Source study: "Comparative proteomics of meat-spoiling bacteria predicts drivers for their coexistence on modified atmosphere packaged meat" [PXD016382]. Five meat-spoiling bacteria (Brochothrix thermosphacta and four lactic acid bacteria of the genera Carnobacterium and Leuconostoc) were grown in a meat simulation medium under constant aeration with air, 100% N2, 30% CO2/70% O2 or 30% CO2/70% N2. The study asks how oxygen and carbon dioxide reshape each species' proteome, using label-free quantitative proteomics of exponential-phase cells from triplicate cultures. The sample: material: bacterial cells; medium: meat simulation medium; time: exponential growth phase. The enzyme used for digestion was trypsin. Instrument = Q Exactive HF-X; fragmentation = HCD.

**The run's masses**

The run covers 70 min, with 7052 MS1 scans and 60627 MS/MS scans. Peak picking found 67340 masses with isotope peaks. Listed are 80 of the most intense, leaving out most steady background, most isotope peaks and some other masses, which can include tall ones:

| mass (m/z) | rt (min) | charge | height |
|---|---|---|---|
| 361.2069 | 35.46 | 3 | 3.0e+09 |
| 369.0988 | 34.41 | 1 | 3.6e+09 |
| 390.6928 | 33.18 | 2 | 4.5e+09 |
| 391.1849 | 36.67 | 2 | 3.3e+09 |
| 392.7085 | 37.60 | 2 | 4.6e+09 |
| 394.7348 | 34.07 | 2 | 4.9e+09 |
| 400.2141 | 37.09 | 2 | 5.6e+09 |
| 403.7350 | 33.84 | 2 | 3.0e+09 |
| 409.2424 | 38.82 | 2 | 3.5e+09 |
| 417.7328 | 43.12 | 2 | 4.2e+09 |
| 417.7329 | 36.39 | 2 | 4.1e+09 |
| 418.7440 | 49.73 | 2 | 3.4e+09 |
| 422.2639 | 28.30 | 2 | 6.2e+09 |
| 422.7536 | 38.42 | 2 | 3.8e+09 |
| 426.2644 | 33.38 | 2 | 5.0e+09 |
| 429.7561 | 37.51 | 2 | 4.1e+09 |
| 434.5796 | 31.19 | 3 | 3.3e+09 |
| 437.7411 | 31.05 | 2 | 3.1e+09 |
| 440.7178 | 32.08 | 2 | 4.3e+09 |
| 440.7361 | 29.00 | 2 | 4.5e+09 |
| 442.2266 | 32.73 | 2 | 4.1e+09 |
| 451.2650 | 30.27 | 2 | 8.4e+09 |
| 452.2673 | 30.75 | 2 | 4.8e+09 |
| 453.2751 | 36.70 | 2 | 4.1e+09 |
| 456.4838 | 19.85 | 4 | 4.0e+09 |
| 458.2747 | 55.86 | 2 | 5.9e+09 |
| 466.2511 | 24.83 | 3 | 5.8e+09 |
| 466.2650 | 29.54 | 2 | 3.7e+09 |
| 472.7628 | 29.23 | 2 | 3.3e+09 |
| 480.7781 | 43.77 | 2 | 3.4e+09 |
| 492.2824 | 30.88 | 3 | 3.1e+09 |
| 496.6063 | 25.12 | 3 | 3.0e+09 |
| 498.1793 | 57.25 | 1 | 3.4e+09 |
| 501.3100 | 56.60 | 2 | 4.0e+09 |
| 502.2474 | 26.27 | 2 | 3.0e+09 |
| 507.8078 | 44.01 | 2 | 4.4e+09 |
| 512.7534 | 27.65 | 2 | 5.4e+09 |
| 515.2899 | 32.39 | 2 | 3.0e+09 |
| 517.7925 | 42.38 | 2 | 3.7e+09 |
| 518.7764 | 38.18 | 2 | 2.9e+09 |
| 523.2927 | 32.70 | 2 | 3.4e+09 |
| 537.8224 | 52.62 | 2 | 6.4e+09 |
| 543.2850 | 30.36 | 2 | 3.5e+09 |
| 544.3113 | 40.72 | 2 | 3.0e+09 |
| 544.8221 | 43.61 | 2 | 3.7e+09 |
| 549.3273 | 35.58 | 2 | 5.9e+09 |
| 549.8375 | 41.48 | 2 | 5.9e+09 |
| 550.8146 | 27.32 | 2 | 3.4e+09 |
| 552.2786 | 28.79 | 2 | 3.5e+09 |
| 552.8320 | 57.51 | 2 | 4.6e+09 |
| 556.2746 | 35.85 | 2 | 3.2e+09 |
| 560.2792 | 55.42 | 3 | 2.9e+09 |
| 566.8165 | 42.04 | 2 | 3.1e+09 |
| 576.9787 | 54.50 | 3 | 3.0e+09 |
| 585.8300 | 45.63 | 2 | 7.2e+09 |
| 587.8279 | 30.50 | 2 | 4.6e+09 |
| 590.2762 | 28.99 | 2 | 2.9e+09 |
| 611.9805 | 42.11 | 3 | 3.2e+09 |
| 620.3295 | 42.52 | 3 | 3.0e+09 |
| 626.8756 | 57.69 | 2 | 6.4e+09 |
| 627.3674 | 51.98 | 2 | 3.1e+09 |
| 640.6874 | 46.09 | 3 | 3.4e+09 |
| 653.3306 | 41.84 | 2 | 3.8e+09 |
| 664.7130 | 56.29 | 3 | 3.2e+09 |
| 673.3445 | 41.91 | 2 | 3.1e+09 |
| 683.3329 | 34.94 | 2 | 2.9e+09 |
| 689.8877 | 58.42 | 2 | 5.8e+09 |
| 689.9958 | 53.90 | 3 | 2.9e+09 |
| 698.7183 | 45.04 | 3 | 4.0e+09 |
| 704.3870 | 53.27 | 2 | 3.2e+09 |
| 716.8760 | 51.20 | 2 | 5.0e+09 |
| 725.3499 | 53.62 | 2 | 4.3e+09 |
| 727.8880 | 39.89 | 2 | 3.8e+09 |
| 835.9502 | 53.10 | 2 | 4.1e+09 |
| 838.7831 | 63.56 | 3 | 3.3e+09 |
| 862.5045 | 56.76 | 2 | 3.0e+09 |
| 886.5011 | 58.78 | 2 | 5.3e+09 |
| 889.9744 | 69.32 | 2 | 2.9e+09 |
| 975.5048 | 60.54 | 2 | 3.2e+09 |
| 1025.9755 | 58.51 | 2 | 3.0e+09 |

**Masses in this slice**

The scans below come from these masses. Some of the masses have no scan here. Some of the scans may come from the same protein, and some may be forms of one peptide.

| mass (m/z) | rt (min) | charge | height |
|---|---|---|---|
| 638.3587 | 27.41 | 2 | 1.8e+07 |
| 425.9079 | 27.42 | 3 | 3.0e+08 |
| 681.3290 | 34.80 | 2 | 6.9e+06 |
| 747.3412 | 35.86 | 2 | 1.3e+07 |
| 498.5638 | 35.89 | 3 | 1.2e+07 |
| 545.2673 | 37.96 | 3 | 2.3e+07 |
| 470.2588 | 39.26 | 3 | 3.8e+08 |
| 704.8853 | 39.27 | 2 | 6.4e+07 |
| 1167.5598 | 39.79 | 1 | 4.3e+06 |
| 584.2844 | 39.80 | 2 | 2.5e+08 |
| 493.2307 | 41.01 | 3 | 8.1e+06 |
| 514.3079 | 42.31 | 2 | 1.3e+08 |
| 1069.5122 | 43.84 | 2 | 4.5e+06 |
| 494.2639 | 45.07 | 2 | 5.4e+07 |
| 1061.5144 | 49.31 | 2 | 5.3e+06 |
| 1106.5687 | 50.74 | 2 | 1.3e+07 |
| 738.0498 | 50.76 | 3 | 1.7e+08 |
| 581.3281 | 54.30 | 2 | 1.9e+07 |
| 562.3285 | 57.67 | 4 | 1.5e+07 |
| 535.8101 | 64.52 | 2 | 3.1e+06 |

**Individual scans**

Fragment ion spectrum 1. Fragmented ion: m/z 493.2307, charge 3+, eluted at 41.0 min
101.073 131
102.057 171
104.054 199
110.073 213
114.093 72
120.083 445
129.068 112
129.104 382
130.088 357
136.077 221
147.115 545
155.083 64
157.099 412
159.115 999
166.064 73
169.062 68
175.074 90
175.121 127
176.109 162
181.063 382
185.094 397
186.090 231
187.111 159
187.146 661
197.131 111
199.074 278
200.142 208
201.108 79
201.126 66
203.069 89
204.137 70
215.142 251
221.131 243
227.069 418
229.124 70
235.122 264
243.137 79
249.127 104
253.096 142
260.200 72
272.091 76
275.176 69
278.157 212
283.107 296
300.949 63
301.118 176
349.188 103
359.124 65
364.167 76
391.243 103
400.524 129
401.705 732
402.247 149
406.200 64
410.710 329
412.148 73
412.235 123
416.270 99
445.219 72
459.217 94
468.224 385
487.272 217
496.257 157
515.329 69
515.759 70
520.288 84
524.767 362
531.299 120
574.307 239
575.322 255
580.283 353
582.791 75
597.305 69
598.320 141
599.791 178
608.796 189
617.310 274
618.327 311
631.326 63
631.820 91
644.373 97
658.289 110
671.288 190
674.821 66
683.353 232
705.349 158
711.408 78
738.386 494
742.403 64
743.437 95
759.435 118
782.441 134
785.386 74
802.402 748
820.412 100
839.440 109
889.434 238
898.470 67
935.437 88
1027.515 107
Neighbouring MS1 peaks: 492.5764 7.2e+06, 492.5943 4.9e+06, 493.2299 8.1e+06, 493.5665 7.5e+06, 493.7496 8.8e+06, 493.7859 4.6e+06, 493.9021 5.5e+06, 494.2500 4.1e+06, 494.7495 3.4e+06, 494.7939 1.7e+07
Fragment assignments:
147.115 → y1
278.157 → y2
391.243 → y3
520.288 → y4
683.353 → y5
820.412 → y6
410.710 → y6^2+
935.437 → y7
468.224 → y7^2+
524.767 → y8^2+
617.310 → y10^2+
674.821 → y11^2+
129.104 → y1-H2O
130.088 → y1-NH3
802.402 → y6-H2O
401.705 → y6-H2O^2+
459.217 → y7-H2O^2+
515.759 → y8-H2O^2+
580.283 → y9-NH3^2+
608.796 → y10-NH3^2+
227.069 → b2-H2O
412.148 → b4-H2O
102.057 → a1
301.118 → internal DGQ
406.200 → internal YEL
101.073 → imm Q
104.054 → imm M
110.073 → imm H
136.077 → imm Y
Peptide: EDGQLDHYELMK [99%]
Likely interfering peptide: TIPHEISTTFSSR (3+, m/z 492.59): y1 175.121, b2 215.142, y3 349.188, y4 496.257, y5 597.305, y7 785.386, y8 898.470, y9 1027.515

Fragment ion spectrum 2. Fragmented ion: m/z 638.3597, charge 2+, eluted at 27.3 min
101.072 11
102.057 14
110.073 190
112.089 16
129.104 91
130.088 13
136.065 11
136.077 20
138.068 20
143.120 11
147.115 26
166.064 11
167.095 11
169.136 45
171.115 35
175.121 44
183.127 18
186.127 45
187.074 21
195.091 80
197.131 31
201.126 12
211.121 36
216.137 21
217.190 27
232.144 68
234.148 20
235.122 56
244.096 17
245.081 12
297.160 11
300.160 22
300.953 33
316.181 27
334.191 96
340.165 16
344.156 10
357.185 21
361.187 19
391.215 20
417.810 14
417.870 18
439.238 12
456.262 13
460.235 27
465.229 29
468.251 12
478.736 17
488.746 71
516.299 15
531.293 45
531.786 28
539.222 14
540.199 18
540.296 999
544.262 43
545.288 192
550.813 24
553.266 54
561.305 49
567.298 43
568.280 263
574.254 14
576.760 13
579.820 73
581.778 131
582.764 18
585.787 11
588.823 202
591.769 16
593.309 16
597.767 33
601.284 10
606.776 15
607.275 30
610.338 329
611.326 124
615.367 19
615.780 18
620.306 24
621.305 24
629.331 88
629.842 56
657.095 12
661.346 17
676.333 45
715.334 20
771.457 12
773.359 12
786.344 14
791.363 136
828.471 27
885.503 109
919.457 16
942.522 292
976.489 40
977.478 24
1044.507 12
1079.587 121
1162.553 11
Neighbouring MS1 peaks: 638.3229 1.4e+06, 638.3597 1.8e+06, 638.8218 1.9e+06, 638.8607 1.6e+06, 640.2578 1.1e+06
Fragment assignments:
175.121 → y1
516.299 → y4
615.367 → y5
771.457 → y7
828.471 → y8
885.503 → y9
942.522 → y10
1079.587 → y11
540.296 → y11^2+
588.823 → y12^2+
197.131 → b2
334.191 → b3
391.215 → b4
661.346 → b8
531.786 → y11-NH3^2+
316.181 → b3-H2O
169.136 → a2
629.842 → precursor-NH3^2+
167.095 → internal HG-CO
195.091 → internal HG
235.122 → internal PH
101.072 → imm Q
110.073 → imm H
112.089 → imm R-NH3
Peptide: VPHGGGGVVQNVR [99%]
Likely interfering peptide: LGEGKDDSIEGR (2+, m/z 638.32): b2 171.115, y2 232.144, b3 300.160, y3 361.187, y5 561.305, y6 676.333, b7 715.334, y7 791.363, y8 919.457, y11 1162.553

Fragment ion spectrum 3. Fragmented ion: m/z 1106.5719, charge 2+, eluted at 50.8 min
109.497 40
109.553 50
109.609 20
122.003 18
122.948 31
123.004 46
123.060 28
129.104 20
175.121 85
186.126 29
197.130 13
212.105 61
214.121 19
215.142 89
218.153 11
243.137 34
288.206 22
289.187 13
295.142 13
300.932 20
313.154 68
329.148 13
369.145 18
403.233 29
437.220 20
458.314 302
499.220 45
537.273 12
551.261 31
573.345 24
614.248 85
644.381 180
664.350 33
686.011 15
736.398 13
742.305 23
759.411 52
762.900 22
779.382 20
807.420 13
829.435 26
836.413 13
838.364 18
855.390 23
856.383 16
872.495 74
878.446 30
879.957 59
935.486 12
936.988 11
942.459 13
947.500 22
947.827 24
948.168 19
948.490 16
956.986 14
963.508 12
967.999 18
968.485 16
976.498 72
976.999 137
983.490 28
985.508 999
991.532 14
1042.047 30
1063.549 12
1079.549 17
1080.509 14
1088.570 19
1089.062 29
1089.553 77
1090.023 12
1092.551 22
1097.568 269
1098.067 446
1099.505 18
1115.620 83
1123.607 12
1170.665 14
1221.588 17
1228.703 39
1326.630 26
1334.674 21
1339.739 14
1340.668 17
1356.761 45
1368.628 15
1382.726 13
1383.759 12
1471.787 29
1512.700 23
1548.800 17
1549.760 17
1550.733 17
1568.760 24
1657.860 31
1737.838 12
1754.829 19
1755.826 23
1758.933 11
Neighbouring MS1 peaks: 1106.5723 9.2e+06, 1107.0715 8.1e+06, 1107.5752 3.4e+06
Fragment assignments:
175.121 → y1
288.206 → y2
458.314 → y4
573.345 → y5
644.381 → y6
759.411 → y7
872.495 → y8
1115.620 → y10
1228.703 → y11
1356.761 → y12
1471.787 → y13
736.398 → y13^2+
1657.860 → y15
829.435 → y15^2+
879.957 → y16^2+
936.988 → y17^2+
985.508 → y18^2+
1042.047 → y19^2+
243.137 → b2
856.383 → b8
1568.760 → b14
1754.829 → b16
1339.739 → y12-NH3
976.498 → y18-H2O^2+
976.999 → y18-NH3^2+
537.273 → b5-H2O
838.364 → b8-H2O
215.142 → a2
1097.568 → precursor-H2O^2+
1098.067 → precursor-NH3^2+
212.105 → internal PN
295.142 → internal PNT-H2O
313.154 → internal PNT
499.220 → internal PNTGE
614.248 → internal PNTGED
1755.826 → b16 M+1
Peptide: EIPNTGEDQLKDLDADGIIR [99%]

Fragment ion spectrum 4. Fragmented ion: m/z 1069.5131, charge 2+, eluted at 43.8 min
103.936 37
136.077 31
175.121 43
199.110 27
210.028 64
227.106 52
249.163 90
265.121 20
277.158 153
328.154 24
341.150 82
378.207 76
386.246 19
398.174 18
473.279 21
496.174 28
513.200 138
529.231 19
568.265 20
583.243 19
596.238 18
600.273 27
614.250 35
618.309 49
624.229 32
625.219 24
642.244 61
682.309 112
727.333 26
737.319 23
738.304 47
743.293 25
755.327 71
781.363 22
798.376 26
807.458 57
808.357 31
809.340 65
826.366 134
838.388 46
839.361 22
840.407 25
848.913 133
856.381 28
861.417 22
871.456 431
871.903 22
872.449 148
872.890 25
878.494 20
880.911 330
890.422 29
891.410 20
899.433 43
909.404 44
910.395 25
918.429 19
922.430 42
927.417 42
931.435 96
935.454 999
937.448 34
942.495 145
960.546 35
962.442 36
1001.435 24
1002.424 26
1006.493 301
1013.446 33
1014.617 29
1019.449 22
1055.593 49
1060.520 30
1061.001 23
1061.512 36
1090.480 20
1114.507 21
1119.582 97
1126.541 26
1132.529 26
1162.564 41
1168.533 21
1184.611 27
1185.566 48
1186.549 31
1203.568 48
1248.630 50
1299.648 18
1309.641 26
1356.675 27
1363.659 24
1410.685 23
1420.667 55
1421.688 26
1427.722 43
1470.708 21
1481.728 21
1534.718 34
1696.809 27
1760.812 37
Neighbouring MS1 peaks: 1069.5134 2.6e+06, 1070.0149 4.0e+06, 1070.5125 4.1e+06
Fragment assignments:
175.121 → y1
568.265 → y4
682.309 → y5
935.454 → y8
1006.493 → y9
1119.582 → y10
1248.630 → y11
1363.659 → y12
1420.667 → y13
1534.718 → y14
1760.812 → y16
880.911 → y16^2+
931.435 → y17^2+
277.158 → b2
378.207 → b3
1019.449 → b9
1132.529 → b10
1203.568 → b11
618.309 → y5-CH4SO
871.456 → y8-CH4SO
918.429 → y8-NH3
942.495 → y9-CH4SO
1299.648 → y12-CH4SO
1356.675 → y13-CH4SO
1696.809 → y16-CH4SO
848.913 → y16-CH4SO^2+
871.903 → y16-H2O^2+
899.433 → y17-CH4SO^2+
922.430 → y17-H2O^2+
1001.435 → b9-H2O
1002.424 → b9-NH3
1185.566 → b11-H2O
1186.549 → b11-NH3
249.163 → a2
1061.001 → precursor-NH3^2+
199.110 → internal TP
227.106 → internal PE
265.121 → internal YT
328.154 → internal TPE
341.150 → internal PEN
398.174 → internal PENG
513.200 → internal PENGD
642.244 → internal PENGDE
136.077 → imm Y
Peptide: IYTPENGDELAPGVNM(+15.99)M(+15.99)VR [99%]

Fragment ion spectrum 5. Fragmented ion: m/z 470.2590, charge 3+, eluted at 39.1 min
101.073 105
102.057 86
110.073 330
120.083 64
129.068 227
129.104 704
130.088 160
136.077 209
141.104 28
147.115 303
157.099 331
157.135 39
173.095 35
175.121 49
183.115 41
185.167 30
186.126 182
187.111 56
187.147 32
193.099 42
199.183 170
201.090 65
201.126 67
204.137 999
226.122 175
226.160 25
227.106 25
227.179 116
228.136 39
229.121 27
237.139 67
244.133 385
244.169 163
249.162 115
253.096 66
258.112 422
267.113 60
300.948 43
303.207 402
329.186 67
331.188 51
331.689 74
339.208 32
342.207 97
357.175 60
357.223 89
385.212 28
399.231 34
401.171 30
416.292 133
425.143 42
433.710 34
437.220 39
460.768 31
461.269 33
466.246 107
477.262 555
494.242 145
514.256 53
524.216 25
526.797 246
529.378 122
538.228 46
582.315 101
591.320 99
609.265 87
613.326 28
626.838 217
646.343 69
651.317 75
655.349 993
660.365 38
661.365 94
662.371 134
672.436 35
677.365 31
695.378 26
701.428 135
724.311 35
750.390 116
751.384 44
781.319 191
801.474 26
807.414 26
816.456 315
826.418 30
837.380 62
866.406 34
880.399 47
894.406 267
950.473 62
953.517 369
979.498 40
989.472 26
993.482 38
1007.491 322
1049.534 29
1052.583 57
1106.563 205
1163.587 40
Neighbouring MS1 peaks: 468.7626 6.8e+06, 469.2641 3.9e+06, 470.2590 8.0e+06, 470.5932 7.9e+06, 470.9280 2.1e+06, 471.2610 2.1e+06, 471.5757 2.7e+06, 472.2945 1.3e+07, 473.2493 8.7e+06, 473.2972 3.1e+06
Fragment assignments:
147.115 → y1
204.137 → y2
303.207 → y3
416.292 → y4
529.378 → y5
701.428 → y7
816.456 → y8
953.517 → y9
477.262 → y9^2+
1052.583 → y10
526.797 → y10^2+
591.320 → y11^2+
626.838 → y12^2+
655.349 → y13^2+
157.099 → b2
228.136 → b3
993.482 → b10
1106.563 → b11
130.088 → y1-NH3
186.126 → y2-H2O
187.111 → y2-NH3
582.315 → y11-H2O^2+
646.343 → y13-H2O^2+
129.104 → a2
101.073 → internal GA-CO
129.068 → internal GA
173.095 → internal AE-CO
199.183 → internal IL-CO
201.090 → internal AE
201.126 → internal EV-CO
227.179 → internal IL
229.121 → internal EV
237.139 → internal VH
253.096 → internal HD
258.112 → internal GAE
342.207 → internal DIL
399.231 → internal GDIL
401.171 → internal DGDI
437.220 → internal AEVH
102.057 → imm E
110.073 → imm H
Peptide: VGAEVHDGDILVGK [99%]

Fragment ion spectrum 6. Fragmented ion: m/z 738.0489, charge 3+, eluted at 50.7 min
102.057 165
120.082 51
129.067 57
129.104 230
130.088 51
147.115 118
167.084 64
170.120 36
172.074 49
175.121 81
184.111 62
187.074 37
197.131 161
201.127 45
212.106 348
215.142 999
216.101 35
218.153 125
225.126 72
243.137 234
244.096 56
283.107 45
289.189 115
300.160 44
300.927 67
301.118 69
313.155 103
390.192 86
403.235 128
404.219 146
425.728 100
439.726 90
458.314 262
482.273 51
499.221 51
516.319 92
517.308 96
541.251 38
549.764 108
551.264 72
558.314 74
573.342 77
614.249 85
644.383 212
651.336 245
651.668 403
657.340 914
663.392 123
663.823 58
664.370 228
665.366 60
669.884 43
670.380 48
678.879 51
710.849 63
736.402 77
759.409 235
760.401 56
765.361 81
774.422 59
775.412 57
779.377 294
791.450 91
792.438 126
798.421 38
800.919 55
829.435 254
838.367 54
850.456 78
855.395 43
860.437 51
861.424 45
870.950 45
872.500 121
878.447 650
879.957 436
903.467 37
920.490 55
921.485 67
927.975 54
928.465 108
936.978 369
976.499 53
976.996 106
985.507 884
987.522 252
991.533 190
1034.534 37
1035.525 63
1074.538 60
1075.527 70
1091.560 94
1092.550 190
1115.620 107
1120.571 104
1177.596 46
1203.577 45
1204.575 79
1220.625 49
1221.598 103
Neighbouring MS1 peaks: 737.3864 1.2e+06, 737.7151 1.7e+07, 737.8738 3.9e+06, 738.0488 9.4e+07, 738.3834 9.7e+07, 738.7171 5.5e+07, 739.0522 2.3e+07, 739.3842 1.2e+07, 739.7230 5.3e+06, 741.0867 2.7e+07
The same neutral mass as scan 3, in a different charge state and at about the same time. Recurring here: scan 3's y7, y8, y10, y13^2+, y15^2+, y16^2+, y17^2+ and y18^2+.
Fragment assignments:
175.121 → y1
458.314 → y4
573.342 → y5
644.383 → y6
759.409 → y7
872.500 → y8
987.522 → y9
1115.620 → y10
558.314 → y10^2+
678.879 → y12^2+
736.402 → y13^2+
800.919 → y14^2+
829.435 → y15^2+
879.957 → y16^2+
936.978 → y17^2+
985.507 → y18^2+
657.340 → y18^3+
243.137 → b2
669.884 → y12-H2O^2+
870.950 → y16-H2O^2+
927.975 → y17-H2O^2+
928.465 → y17-NH3^2+
976.499 → y18-H2O^2+
976.996 → y18-NH3^2+
225.126 → b2-H2O
838.367 → b8-H2O
102.057 → a1
215.142 → a2
184.111 → internal PN-CO
187.074 → internal GE
212.106 → internal PN
216.101 → internal NT
244.096 → internal DQ
313.155 → internal PNT
499.221 → internal PNTGE
614.249 → internal PNTGED
670.380 → y12-H2O^2+ M+1
Peptide: EIPNTGEDQLKDLDADGIIR [99%]
Likely interfering peptide: LGEHNIDVLEGNEQFINAAK (3+, m/z 737.71): y1 147.115, y2 218.153, y3 289.189, b3 300.160, y4 403.235, y5 516.319, b5 551.264, y6 663.392, b7 779.377, y7 791.450, b8 878.447, y8 920.490, b9 991.533, y9 1034.534, y10 1091.560, b10 1120.571, b11 1177.596

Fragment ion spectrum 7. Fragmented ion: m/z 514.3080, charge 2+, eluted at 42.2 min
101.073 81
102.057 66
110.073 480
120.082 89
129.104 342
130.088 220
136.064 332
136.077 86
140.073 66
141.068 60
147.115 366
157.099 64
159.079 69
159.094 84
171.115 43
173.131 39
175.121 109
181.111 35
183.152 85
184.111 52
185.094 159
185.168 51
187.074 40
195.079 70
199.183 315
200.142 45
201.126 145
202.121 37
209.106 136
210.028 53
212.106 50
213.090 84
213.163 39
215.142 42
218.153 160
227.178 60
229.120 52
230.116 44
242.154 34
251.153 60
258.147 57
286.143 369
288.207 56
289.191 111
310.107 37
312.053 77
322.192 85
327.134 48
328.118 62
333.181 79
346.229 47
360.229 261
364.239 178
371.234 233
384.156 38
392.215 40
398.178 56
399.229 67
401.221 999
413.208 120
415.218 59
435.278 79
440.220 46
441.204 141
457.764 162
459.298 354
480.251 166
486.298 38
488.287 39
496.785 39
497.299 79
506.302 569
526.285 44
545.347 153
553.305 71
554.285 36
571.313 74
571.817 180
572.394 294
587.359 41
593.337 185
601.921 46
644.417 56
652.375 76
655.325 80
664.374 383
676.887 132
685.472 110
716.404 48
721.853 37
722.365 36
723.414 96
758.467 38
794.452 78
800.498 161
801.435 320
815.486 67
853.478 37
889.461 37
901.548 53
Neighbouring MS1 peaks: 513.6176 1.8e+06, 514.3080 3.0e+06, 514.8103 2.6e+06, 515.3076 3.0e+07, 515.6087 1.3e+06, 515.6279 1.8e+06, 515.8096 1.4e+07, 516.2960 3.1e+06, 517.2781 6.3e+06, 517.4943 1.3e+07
Fragment assignments:
147.115 → y1
333.181 → y3
480.251 → y4
593.337 → y5
664.374 → y6
801.435 → y7
401.221 → y7^2+
457.764 → y8^2+
227.178 → b2
364.239 → b3
435.278 → b4
129.104 → y1-H2O
130.088 → y1-NH3
258.147 → y2-H2O
392.215 → y7-H2O^2+
346.229 → b3-H2O
199.183 → a2
322.192 → internal LHA
102.057 → imm E
110.073 → imm H
120.082 → imm F
Peptide: LLHAIFGEK [99%]
Likely interfering peptide: QTDLLVAAAK (2+, m/z 515.31): y2 218.153, b2 230.116, y3 289.191, y4 360.229, y5 459.298, b5 571.313, y7 685.472, y8 800.498, y9 901.548

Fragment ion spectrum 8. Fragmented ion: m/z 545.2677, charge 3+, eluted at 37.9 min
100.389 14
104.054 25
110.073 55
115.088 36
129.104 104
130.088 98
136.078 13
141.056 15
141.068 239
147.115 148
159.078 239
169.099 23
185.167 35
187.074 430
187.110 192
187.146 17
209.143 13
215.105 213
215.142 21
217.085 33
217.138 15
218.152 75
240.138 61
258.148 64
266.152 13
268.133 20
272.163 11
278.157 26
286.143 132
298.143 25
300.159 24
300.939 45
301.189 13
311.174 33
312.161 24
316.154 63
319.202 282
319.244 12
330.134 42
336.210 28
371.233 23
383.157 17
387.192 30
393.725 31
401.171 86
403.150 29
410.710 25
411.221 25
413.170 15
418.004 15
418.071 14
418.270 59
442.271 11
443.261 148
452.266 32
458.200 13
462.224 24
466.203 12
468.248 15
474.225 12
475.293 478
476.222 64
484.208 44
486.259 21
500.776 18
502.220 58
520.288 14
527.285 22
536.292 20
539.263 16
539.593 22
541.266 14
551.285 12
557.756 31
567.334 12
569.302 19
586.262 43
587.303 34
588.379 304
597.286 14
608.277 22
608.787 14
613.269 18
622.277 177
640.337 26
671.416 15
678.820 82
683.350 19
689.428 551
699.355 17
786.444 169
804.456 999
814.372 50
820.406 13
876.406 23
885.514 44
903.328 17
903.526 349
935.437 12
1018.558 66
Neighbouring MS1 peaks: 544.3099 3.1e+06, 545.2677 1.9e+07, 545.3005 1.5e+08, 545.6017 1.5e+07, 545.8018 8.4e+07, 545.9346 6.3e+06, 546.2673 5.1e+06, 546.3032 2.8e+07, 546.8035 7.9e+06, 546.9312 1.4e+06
Relative to scan 1, this peptide measures about 156.11 Da heavier. Shared peaks include scan 1's y1, y2, y4, y5, y6, y6^2+ and y7.
Fragment assignments:
147.115 → y1
278.157 → y2
520.288 → y4
683.350 → y5
820.406 → y6
410.710 → y6^2+
935.437 → y7
458.200 → b4
586.262 → b5
699.355 → b6
814.372 → b7
476.222 → b8^2+
557.756 → b9^2+
622.277 → b10^2+
678.820 → b11^2+
129.104 → y1-H2O
130.088 → y1-NH3
608.787 → y10-NH3^2+
613.269 → b10-H2O^2+
539.263 → precursor-H2O^3+
539.593 → precursor-NH3^3+
104.054 → imm M
110.073 → imm H
136.078 → imm Y
Peptide: REDGQLDHYELMK [90%]
Likely interfering peptide: ADVDTLGVTAK (2+, m/z 545.30): b2 187.074, y2 218.152, b3 286.143, y3 319.202, b4 401.171, y4 418.270, y5 475.293, b5 502.220, y6 588.379, y7 689.428, y8 804.456, y9 903.526, y10 1018.558

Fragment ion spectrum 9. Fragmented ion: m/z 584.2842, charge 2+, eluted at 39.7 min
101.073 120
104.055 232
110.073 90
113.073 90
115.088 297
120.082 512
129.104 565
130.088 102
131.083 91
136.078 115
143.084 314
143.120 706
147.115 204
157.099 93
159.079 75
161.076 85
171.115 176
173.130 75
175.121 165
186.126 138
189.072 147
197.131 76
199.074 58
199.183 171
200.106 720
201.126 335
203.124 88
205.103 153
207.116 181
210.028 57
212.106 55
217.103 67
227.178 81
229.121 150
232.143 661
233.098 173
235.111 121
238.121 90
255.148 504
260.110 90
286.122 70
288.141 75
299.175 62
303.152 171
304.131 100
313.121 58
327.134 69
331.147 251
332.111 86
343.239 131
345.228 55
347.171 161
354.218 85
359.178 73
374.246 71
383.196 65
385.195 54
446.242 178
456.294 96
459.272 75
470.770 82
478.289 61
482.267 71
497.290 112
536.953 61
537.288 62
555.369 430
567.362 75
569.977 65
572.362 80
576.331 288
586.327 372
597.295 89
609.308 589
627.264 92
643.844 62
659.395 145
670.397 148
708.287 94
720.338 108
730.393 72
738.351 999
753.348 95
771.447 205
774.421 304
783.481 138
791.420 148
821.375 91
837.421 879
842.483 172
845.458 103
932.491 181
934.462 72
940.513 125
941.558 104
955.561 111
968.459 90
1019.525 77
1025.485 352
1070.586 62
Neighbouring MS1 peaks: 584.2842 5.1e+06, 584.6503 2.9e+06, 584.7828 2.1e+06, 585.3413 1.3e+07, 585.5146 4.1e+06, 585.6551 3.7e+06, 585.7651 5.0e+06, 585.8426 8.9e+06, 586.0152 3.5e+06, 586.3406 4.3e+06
Fragment assignments:
175.121 → y1
232.143 → y2
347.171 → y3
446.242 → y4
609.308 → y5
738.351 → y6
837.421 → y7
968.459 → y8
1025.485 → y9
143.084 → b2
200.106 → b3
331.147 → b4
720.338 → y6-H2O
115.088 → a2
303.152 → a4
260.110 → internal AGM
288.141 → internal GMV
359.178 → internal AGMV
104.055 → imm M
136.078 → imm Y
Peptide: AAGMVEYVDGR [99%]

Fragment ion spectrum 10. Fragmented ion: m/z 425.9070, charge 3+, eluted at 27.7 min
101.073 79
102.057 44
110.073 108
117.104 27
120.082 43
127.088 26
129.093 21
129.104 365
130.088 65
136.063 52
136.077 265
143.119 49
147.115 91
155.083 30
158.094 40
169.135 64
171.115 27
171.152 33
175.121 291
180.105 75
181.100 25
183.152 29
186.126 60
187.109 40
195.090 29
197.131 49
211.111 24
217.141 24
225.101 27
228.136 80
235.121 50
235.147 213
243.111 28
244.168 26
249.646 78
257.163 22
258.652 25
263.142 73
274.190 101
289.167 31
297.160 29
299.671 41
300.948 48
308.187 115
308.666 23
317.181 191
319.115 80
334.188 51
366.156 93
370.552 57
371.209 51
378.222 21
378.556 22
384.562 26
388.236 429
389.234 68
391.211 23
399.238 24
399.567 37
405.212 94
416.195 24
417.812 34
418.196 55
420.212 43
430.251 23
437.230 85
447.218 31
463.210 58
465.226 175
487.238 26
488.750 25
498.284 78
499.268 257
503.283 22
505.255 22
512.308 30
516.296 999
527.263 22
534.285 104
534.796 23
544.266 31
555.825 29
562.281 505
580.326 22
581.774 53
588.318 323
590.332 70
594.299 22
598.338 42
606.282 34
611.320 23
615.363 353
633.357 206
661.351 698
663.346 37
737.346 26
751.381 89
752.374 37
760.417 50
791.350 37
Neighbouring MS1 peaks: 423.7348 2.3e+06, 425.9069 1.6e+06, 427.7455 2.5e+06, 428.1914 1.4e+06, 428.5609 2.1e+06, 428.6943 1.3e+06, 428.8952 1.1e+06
The same neutral mass as scan 2, at another charge and at about the same time. The peaks in common include that scan's b2, b3, b4, b8, y1, y4 and y5.
Fragment assignments:
175.121 → y1
274.190 → y2
388.236 → y3
516.296 → y4
258.652 → y4^2+
615.363 → y5
308.187 → y5^2+
197.131 → b2
334.188 → b3
391.211 → b4
505.255 → b6
562.281 → b7
661.351 → b8
760.417 → b9
158.094 → y1-NH3
257.163 → y2-NH3
371.209 → y3-NH3
498.284 → y4-H2O
499.268 → y4-NH3
598.338 → y5-NH3
299.671 → y5-NH3^2+
487.238 → b6-H2O
544.266 → b7-H2O
169.135 → a2
534.285 → a7
633.357 → a8
195.090 → internal HG
228.136 → internal VQ
235.121 → internal PH
243.111 → internal QN
463.210 → internal PHGGGG
101.073 → imm Q
110.073 → imm H
Peptide: VPHGGGGVVQNVR [99%]

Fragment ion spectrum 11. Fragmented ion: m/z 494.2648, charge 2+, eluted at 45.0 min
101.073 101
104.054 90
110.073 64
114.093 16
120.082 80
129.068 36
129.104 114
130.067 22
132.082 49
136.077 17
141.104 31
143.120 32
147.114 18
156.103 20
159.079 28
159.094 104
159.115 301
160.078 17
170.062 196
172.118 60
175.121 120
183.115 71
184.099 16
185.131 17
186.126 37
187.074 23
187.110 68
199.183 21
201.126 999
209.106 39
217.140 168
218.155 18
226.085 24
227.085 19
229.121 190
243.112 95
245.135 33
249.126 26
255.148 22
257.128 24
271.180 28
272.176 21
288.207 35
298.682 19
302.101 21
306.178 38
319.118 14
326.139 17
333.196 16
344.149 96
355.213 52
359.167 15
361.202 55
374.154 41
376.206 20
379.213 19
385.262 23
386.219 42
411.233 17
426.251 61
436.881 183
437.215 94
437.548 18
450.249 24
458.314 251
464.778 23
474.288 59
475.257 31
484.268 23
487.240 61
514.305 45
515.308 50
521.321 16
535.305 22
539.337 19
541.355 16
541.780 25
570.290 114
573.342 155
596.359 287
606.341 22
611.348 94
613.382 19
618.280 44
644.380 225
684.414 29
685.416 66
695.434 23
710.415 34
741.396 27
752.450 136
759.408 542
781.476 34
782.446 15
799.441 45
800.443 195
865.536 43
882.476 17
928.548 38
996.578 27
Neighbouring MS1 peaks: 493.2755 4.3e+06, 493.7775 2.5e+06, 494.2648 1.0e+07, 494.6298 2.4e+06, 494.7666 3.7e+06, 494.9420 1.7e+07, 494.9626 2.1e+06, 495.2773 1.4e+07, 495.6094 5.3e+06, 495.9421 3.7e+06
Compared with scan 6, the neutral mass is about 1224.61 Da lighter. Shared peaks include scan 6's y1, y4, y5, y6 and y7.
Fragment assignments:
175.121 → y1
288.207 → y2
458.314 → y4
573.342 → y5
644.380 → y6
759.408 → y7
229.121 → b2
344.149 → b3
271.180 → y2-NH3
741.396 → y7-H2O
326.139 → b3-H2O
201.126 → a2
302.101 → internal DAD
Peptide: DLDADGIIR [99%]
Likely interfering peptide: MINQMIGVGIAHAK (3+, m/z 494.94): y1 147.114, y2 218.155, b2 245.135, y3 355.213, y4 426.251, b4 487.240, y5 539.337, y6 596.359, b5 618.280, y8 752.450, y9 865.536, y10 996.578

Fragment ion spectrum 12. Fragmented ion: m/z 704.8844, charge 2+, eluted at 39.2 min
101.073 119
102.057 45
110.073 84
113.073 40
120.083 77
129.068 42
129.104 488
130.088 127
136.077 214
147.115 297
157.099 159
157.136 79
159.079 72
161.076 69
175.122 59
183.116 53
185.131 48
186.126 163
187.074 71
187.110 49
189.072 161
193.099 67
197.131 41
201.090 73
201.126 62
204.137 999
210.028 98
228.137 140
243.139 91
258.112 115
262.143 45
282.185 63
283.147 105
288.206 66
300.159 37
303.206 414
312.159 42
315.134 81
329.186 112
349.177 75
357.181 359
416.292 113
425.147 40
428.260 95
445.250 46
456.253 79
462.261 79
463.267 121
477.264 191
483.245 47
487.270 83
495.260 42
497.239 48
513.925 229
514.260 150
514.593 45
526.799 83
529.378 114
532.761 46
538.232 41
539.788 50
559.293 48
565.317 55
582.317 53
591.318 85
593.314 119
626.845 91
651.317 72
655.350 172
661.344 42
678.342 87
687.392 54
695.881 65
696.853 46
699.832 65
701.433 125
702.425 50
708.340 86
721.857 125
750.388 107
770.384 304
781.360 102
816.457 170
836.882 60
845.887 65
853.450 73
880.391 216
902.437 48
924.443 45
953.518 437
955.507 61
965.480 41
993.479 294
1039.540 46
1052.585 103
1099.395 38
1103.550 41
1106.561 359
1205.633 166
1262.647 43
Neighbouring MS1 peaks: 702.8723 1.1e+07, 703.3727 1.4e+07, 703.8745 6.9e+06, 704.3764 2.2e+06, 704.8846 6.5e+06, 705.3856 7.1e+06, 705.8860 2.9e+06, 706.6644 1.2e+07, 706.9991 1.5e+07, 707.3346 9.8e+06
Same neutral mass as scan 5, at another charge and at about the same time. The peaks in common include that scan's y8, y9, y9^2+, y10, y10^2+, y11^2+, y12^2+ and y13^2+.
Fragment assignments:
147.115 → y1
204.137 → y2
303.206 → y3
416.292 → y4
529.378 → y5
701.433 → y7
816.457 → y8
953.518 → y9
477.264 → y9^2+
1052.585 → y10
526.799 → y10^2+
591.318 → y11^2+
626.845 → y12^2+
655.350 → y13^2+
157.099 → b2
228.137 → b3
357.181 → b4
456.253 → b5
593.314 → b6
708.340 → b7
880.391 → b9
993.479 → b10
497.239 → b10^2+
1106.561 → b11
1205.633 → b12
1262.647 → b13
130.088 → y1-NH3
186.126 → y2-H2O
187.110 → y2-NH3
582.317 → y11-H2O^2+
129.104 → a2
329.186 → a4
565.317 → a6
965.480 → a10
695.881 → precursor-H2O^2+
101.073 → internal GA-CO
129.068 → internal GA
201.090 → internal AE
258.112 → internal GAE
300.159 → internal AEV
425.147 → internal HDGD
102.057 → imm E
110.073 → imm H
Peptide: VGAEVHDGDILVGK [99%]

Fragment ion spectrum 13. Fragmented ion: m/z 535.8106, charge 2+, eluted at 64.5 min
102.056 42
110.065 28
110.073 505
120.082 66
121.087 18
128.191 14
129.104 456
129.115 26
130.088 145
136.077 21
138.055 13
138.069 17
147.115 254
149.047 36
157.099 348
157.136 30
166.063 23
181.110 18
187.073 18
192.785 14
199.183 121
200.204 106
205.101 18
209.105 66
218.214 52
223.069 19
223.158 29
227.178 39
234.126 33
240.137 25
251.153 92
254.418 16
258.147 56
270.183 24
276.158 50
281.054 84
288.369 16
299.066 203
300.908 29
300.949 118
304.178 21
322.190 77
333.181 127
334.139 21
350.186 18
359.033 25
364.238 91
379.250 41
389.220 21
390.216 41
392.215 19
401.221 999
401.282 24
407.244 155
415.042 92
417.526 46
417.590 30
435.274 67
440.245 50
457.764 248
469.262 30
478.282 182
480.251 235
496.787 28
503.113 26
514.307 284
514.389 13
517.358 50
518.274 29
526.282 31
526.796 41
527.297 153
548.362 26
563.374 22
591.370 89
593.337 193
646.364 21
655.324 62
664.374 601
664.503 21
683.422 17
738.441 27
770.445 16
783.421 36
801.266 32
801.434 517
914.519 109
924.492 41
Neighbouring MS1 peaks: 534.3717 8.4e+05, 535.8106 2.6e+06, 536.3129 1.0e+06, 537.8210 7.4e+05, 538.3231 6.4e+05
Compared with scan 7, the neutral mass is about 43.01 Da heavier. The peaks in common include that scan's y1, y3, y4, y5, y6, y7, y7^2+ and y8^2+. Moved by the same mass: that scan's b2 to 270.183, b3 to 407.244, b4 to 478.282.
Fragment assignments:
147.115 → y1
276.158 → y2
333.181 → y3
480.251 → y4
593.337 → y5
664.374 → y6
801.434 → y7
401.221 → y7^2+
914.519 → y8
457.764 → y8^2+
157.099 → b1
270.183 → b2
407.244 → b3
478.282 → b4
591.370 → b5
738.441 → b6
130.088 → y1-NH3
258.147 → y2-H2O
646.364 → y6-H2O
783.421 → y7-H2O
392.215 → y7-H2O^2+
129.104 → a1
379.250 → a3
563.374 → a5
527.297 → precursor-NH3^2+
181.110 → internal HA-CO
187.073 → internal GE
205.101 → internal FG
209.105 → internal HA
223.158 → internal LH-CO
251.153 → internal LH
322.190 → internal LHA
389.220 → internal AIFG
435.274 → internal LHAI
469.262 → internal HAIF
102.056 → imm E
110.073 → imm H
120.082 → imm F
121.087 → imm F M+1
Peptide: (+43.01)-LLHAIFGEK [90%]

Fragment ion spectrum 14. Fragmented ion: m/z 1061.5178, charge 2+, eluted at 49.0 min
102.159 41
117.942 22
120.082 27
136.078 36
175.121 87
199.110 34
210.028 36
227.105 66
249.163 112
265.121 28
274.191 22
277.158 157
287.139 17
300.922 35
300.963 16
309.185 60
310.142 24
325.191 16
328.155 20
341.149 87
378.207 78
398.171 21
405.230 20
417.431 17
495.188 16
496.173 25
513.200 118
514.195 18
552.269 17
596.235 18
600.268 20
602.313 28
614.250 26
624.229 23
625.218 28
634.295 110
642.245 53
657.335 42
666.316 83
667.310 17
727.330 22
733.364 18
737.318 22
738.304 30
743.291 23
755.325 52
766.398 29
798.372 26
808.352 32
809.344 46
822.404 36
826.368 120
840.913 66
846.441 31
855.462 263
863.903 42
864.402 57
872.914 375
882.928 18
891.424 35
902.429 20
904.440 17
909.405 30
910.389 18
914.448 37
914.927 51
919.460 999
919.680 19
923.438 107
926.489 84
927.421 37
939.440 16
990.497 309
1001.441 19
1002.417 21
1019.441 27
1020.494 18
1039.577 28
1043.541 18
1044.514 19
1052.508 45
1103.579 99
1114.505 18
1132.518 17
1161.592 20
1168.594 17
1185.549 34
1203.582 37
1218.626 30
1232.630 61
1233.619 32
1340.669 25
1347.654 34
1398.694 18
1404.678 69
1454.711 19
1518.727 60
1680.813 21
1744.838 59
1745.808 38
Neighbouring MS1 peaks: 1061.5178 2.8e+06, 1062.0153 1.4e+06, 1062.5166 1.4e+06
Compared with scan 4, this peptide measures about 15.99 Da lighter. The peaks in common include that scan's b2, b3, b9, b10 and y1. Moved by the same mass: scan 4's y4 to 552.269, y5 to 666.316, y8 to 919.460, y9 to 990.497, y10 to 1103.579.
Fragment assignments:
175.121 → y1
274.191 → y2
405.230 → y3
552.269 → y4
666.316 → y5
822.404 → y7
919.460 → y8
990.497 → y9
1103.579 → y10
1232.630 → y11
1347.654 → y12
1404.678 → y13
1518.727 → y14
872.914 → y16^2+
923.438 → y17^2+
277.158 → b2
378.207 → b3
1019.441 → b9
1132.518 → b10
602.313 → y5-CH4SO
855.462 → y8-CH4SO
902.429 → y8-NH3
1039.577 → y10-CH4SO
1680.813 → y16-CH4SO
840.913 → y16-CH4SO^2+
863.903 → y16-H2O^2+
864.402 → y16-NH3^2+
914.927 → y17-NH3^2+
1001.441 → b9-H2O
1002.417 → b9-NH3
1185.549 → b11-H2O
249.163 → a2
1052.508 → precursor-H2O^2+
199.110 → internal TP
227.105 → internal PE
265.121 → internal YT
310.142 → internal TPE-H2O
325.191 → internal APGV
328.155 → internal TPE
341.149 → internal PEN
398.171 → internal PENG
513.200 → internal PENGD
642.245 → internal PENGDE
136.078 → imm Y
Peptide: IYTPENGDELAPGVNM(+15.99)MVR [90%] / IYTPENGDELAPGVNMM(+15.99)VR [10%]

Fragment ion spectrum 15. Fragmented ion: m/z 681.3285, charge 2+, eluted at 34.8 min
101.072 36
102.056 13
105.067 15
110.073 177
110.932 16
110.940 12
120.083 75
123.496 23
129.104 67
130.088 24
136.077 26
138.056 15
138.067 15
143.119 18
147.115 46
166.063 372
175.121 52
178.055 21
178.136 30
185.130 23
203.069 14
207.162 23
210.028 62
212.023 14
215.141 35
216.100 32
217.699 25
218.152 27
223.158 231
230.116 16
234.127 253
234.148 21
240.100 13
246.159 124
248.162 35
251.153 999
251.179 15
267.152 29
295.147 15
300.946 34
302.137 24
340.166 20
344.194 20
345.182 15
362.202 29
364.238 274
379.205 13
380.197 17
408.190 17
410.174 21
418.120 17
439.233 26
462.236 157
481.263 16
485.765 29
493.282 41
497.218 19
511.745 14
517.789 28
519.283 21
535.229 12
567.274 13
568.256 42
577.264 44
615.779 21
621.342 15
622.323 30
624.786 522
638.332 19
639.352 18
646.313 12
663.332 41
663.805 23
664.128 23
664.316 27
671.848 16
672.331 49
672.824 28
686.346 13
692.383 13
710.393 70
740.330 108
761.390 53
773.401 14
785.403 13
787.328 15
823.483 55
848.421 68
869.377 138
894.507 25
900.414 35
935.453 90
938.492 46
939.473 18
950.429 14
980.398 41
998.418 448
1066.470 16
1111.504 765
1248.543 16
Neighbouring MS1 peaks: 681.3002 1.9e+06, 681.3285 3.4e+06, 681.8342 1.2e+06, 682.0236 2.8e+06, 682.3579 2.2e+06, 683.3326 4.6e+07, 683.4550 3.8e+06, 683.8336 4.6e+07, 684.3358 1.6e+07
Fragment assignments:
175.121 → y1
246.159 → y2
462.236 → y4
577.264 → y5
740.330 → y6
869.377 → y7
998.418 → y8
1111.504 → y9
624.786 → y10^2+
251.153 → b2
364.238 → b3
493.282 → b4
622.323 → b5
900.414 → b7
980.398 → y8-H2O
615.779 → y10-H2O^2+
223.158 → a2
203.069 → internal DS
380.197 → internal HIE
102.056 → imm E
110.073 → imm H
136.077 → imm Y
Peptide: IHIEEYDSEAR [99%]

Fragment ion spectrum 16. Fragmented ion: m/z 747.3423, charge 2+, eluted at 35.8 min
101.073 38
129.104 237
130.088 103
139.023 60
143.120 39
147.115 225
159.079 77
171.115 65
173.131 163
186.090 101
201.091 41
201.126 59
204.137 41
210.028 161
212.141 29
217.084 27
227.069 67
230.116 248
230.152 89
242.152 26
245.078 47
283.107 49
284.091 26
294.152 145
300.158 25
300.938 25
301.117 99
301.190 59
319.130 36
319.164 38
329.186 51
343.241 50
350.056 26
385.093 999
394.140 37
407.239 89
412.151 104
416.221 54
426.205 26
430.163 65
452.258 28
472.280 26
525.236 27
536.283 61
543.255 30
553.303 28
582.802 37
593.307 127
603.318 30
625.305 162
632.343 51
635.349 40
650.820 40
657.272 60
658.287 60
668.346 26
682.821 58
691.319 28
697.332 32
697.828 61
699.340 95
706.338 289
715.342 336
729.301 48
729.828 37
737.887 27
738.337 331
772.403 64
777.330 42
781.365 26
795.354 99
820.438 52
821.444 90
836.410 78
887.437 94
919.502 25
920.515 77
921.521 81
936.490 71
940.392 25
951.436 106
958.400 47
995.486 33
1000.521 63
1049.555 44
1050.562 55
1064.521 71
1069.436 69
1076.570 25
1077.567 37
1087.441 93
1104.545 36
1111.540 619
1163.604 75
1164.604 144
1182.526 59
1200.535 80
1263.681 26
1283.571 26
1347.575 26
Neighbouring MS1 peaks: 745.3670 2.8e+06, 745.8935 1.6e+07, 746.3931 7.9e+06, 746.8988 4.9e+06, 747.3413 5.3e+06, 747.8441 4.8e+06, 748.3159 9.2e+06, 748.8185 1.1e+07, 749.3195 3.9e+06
Relative to scan 1, the neutral mass is about 16.00 Da heavier. The peaks in common include scan 1's y1. Shifted by that mass: that scan's y2 to 294.152, y3 to 407.239, y4 to 536.283, y5 to 699.340, y6 to 836.410.
Fragment assignments:
147.115 → y1
294.152 → y2
407.239 → y3
536.283 → y4
699.340 → y5
836.410 → y6
951.436 → y7
1064.521 → y8
625.305 → y10^2+
682.821 → y11^2+
245.078 → b2
430.163 → b4
543.255 → b5
958.400 → b8
1087.441 → b9
1200.535 → b10
1347.575 → b11
129.104 → y1-H2O
130.088 → y1-NH3
230.152 → y2-CH4SO
343.241 → y3-CH4SO
472.280 → y4-CH4SO
635.349 → y5-CH4SO
887.437 → y7-CH4SO
1000.521 → y8-CH4SO
593.307 → y10-CH4SO^2+
650.820 → y11-CH4SO^2+
227.069 → b2-H2O
284.091 → b3-H2O
412.151 → b4-H2O
525.236 → b5-H2O
777.330 → b7-H2O
940.392 → b8-H2O
1069.436 → b9-H2O
1182.526 → b10-H2O
1283.571 → b11-CH4SO
217.084 → a2
715.342 → precursor-CH4SO^2+
738.337 → precursor-H2O^2+
301.117 → internal DGQ
101.073 → imm Q
Peptide: EDGQLDHYELM(+15.99)K [99%]
Likely interfering peptide: TGAVNEVTFRPGDK (2+, m/z 745.89): b2 159.079, b3 230.116, y3 319.164, b4 329.186, y4 416.221, y7 820.438

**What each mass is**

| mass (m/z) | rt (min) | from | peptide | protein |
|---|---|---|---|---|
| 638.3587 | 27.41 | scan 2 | VPHGGGGVVQNVR | rpoB |
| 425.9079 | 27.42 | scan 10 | VPHGGGGVVQNVR | rpoB |
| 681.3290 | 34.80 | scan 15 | IHIEEYDSEAR | rpoB |
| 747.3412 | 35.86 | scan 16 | EDGQLDHYELM(+15.99)K | rpoB |
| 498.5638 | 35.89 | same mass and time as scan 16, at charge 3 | EDGQLDHYELM(+15.99)K | rpoB |
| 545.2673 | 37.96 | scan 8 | REDGQLDHYELMK | rpoB |
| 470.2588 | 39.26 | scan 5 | VGAEVHDGDILVGK | rpoB |
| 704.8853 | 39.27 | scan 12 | VGAEVHDGDILVGK | rpoB |
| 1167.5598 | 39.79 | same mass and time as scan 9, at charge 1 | AAGMVEYVDGR | rpoB |
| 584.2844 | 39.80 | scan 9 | AAGMVEYVDGR | rpoB |
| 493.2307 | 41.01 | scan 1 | EDGQLDHYELMK | rpoB |
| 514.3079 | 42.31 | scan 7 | LLHAIFGEK | rpoB |
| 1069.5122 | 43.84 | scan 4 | IYTPENGDELAPGVNM(+15.99)M(+15.99)VR | rpoB |
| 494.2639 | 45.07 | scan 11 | DLDADGIIR | rpoB |
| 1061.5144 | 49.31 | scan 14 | IYTPENGDELAPGVNM(+15.99)MVR (site uncertain) | rpoB |
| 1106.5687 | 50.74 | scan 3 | EIPNTGEDQLKDLDADGIIR | rpoB |
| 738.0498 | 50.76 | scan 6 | EIPNTGEDQLKDLDADGIIR | rpoB |
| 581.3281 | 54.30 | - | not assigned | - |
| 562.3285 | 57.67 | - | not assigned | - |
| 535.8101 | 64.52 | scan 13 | (+43.01)-LLHAIFGEK | rpoB |

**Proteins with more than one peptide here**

- Scans 1, 2, 3, 4, 5, 6, 7, 8, 9, 10, 11, 12, 13, 14, 15 and 16: 10 peptides of DNA-directed RNA polymerase subunit beta (rpoB, A0AB35G0Y6). These scans cover residues 684-694, 700-712, 788-798, 810-843, 858-866 and 877-908 of its 1204 residues.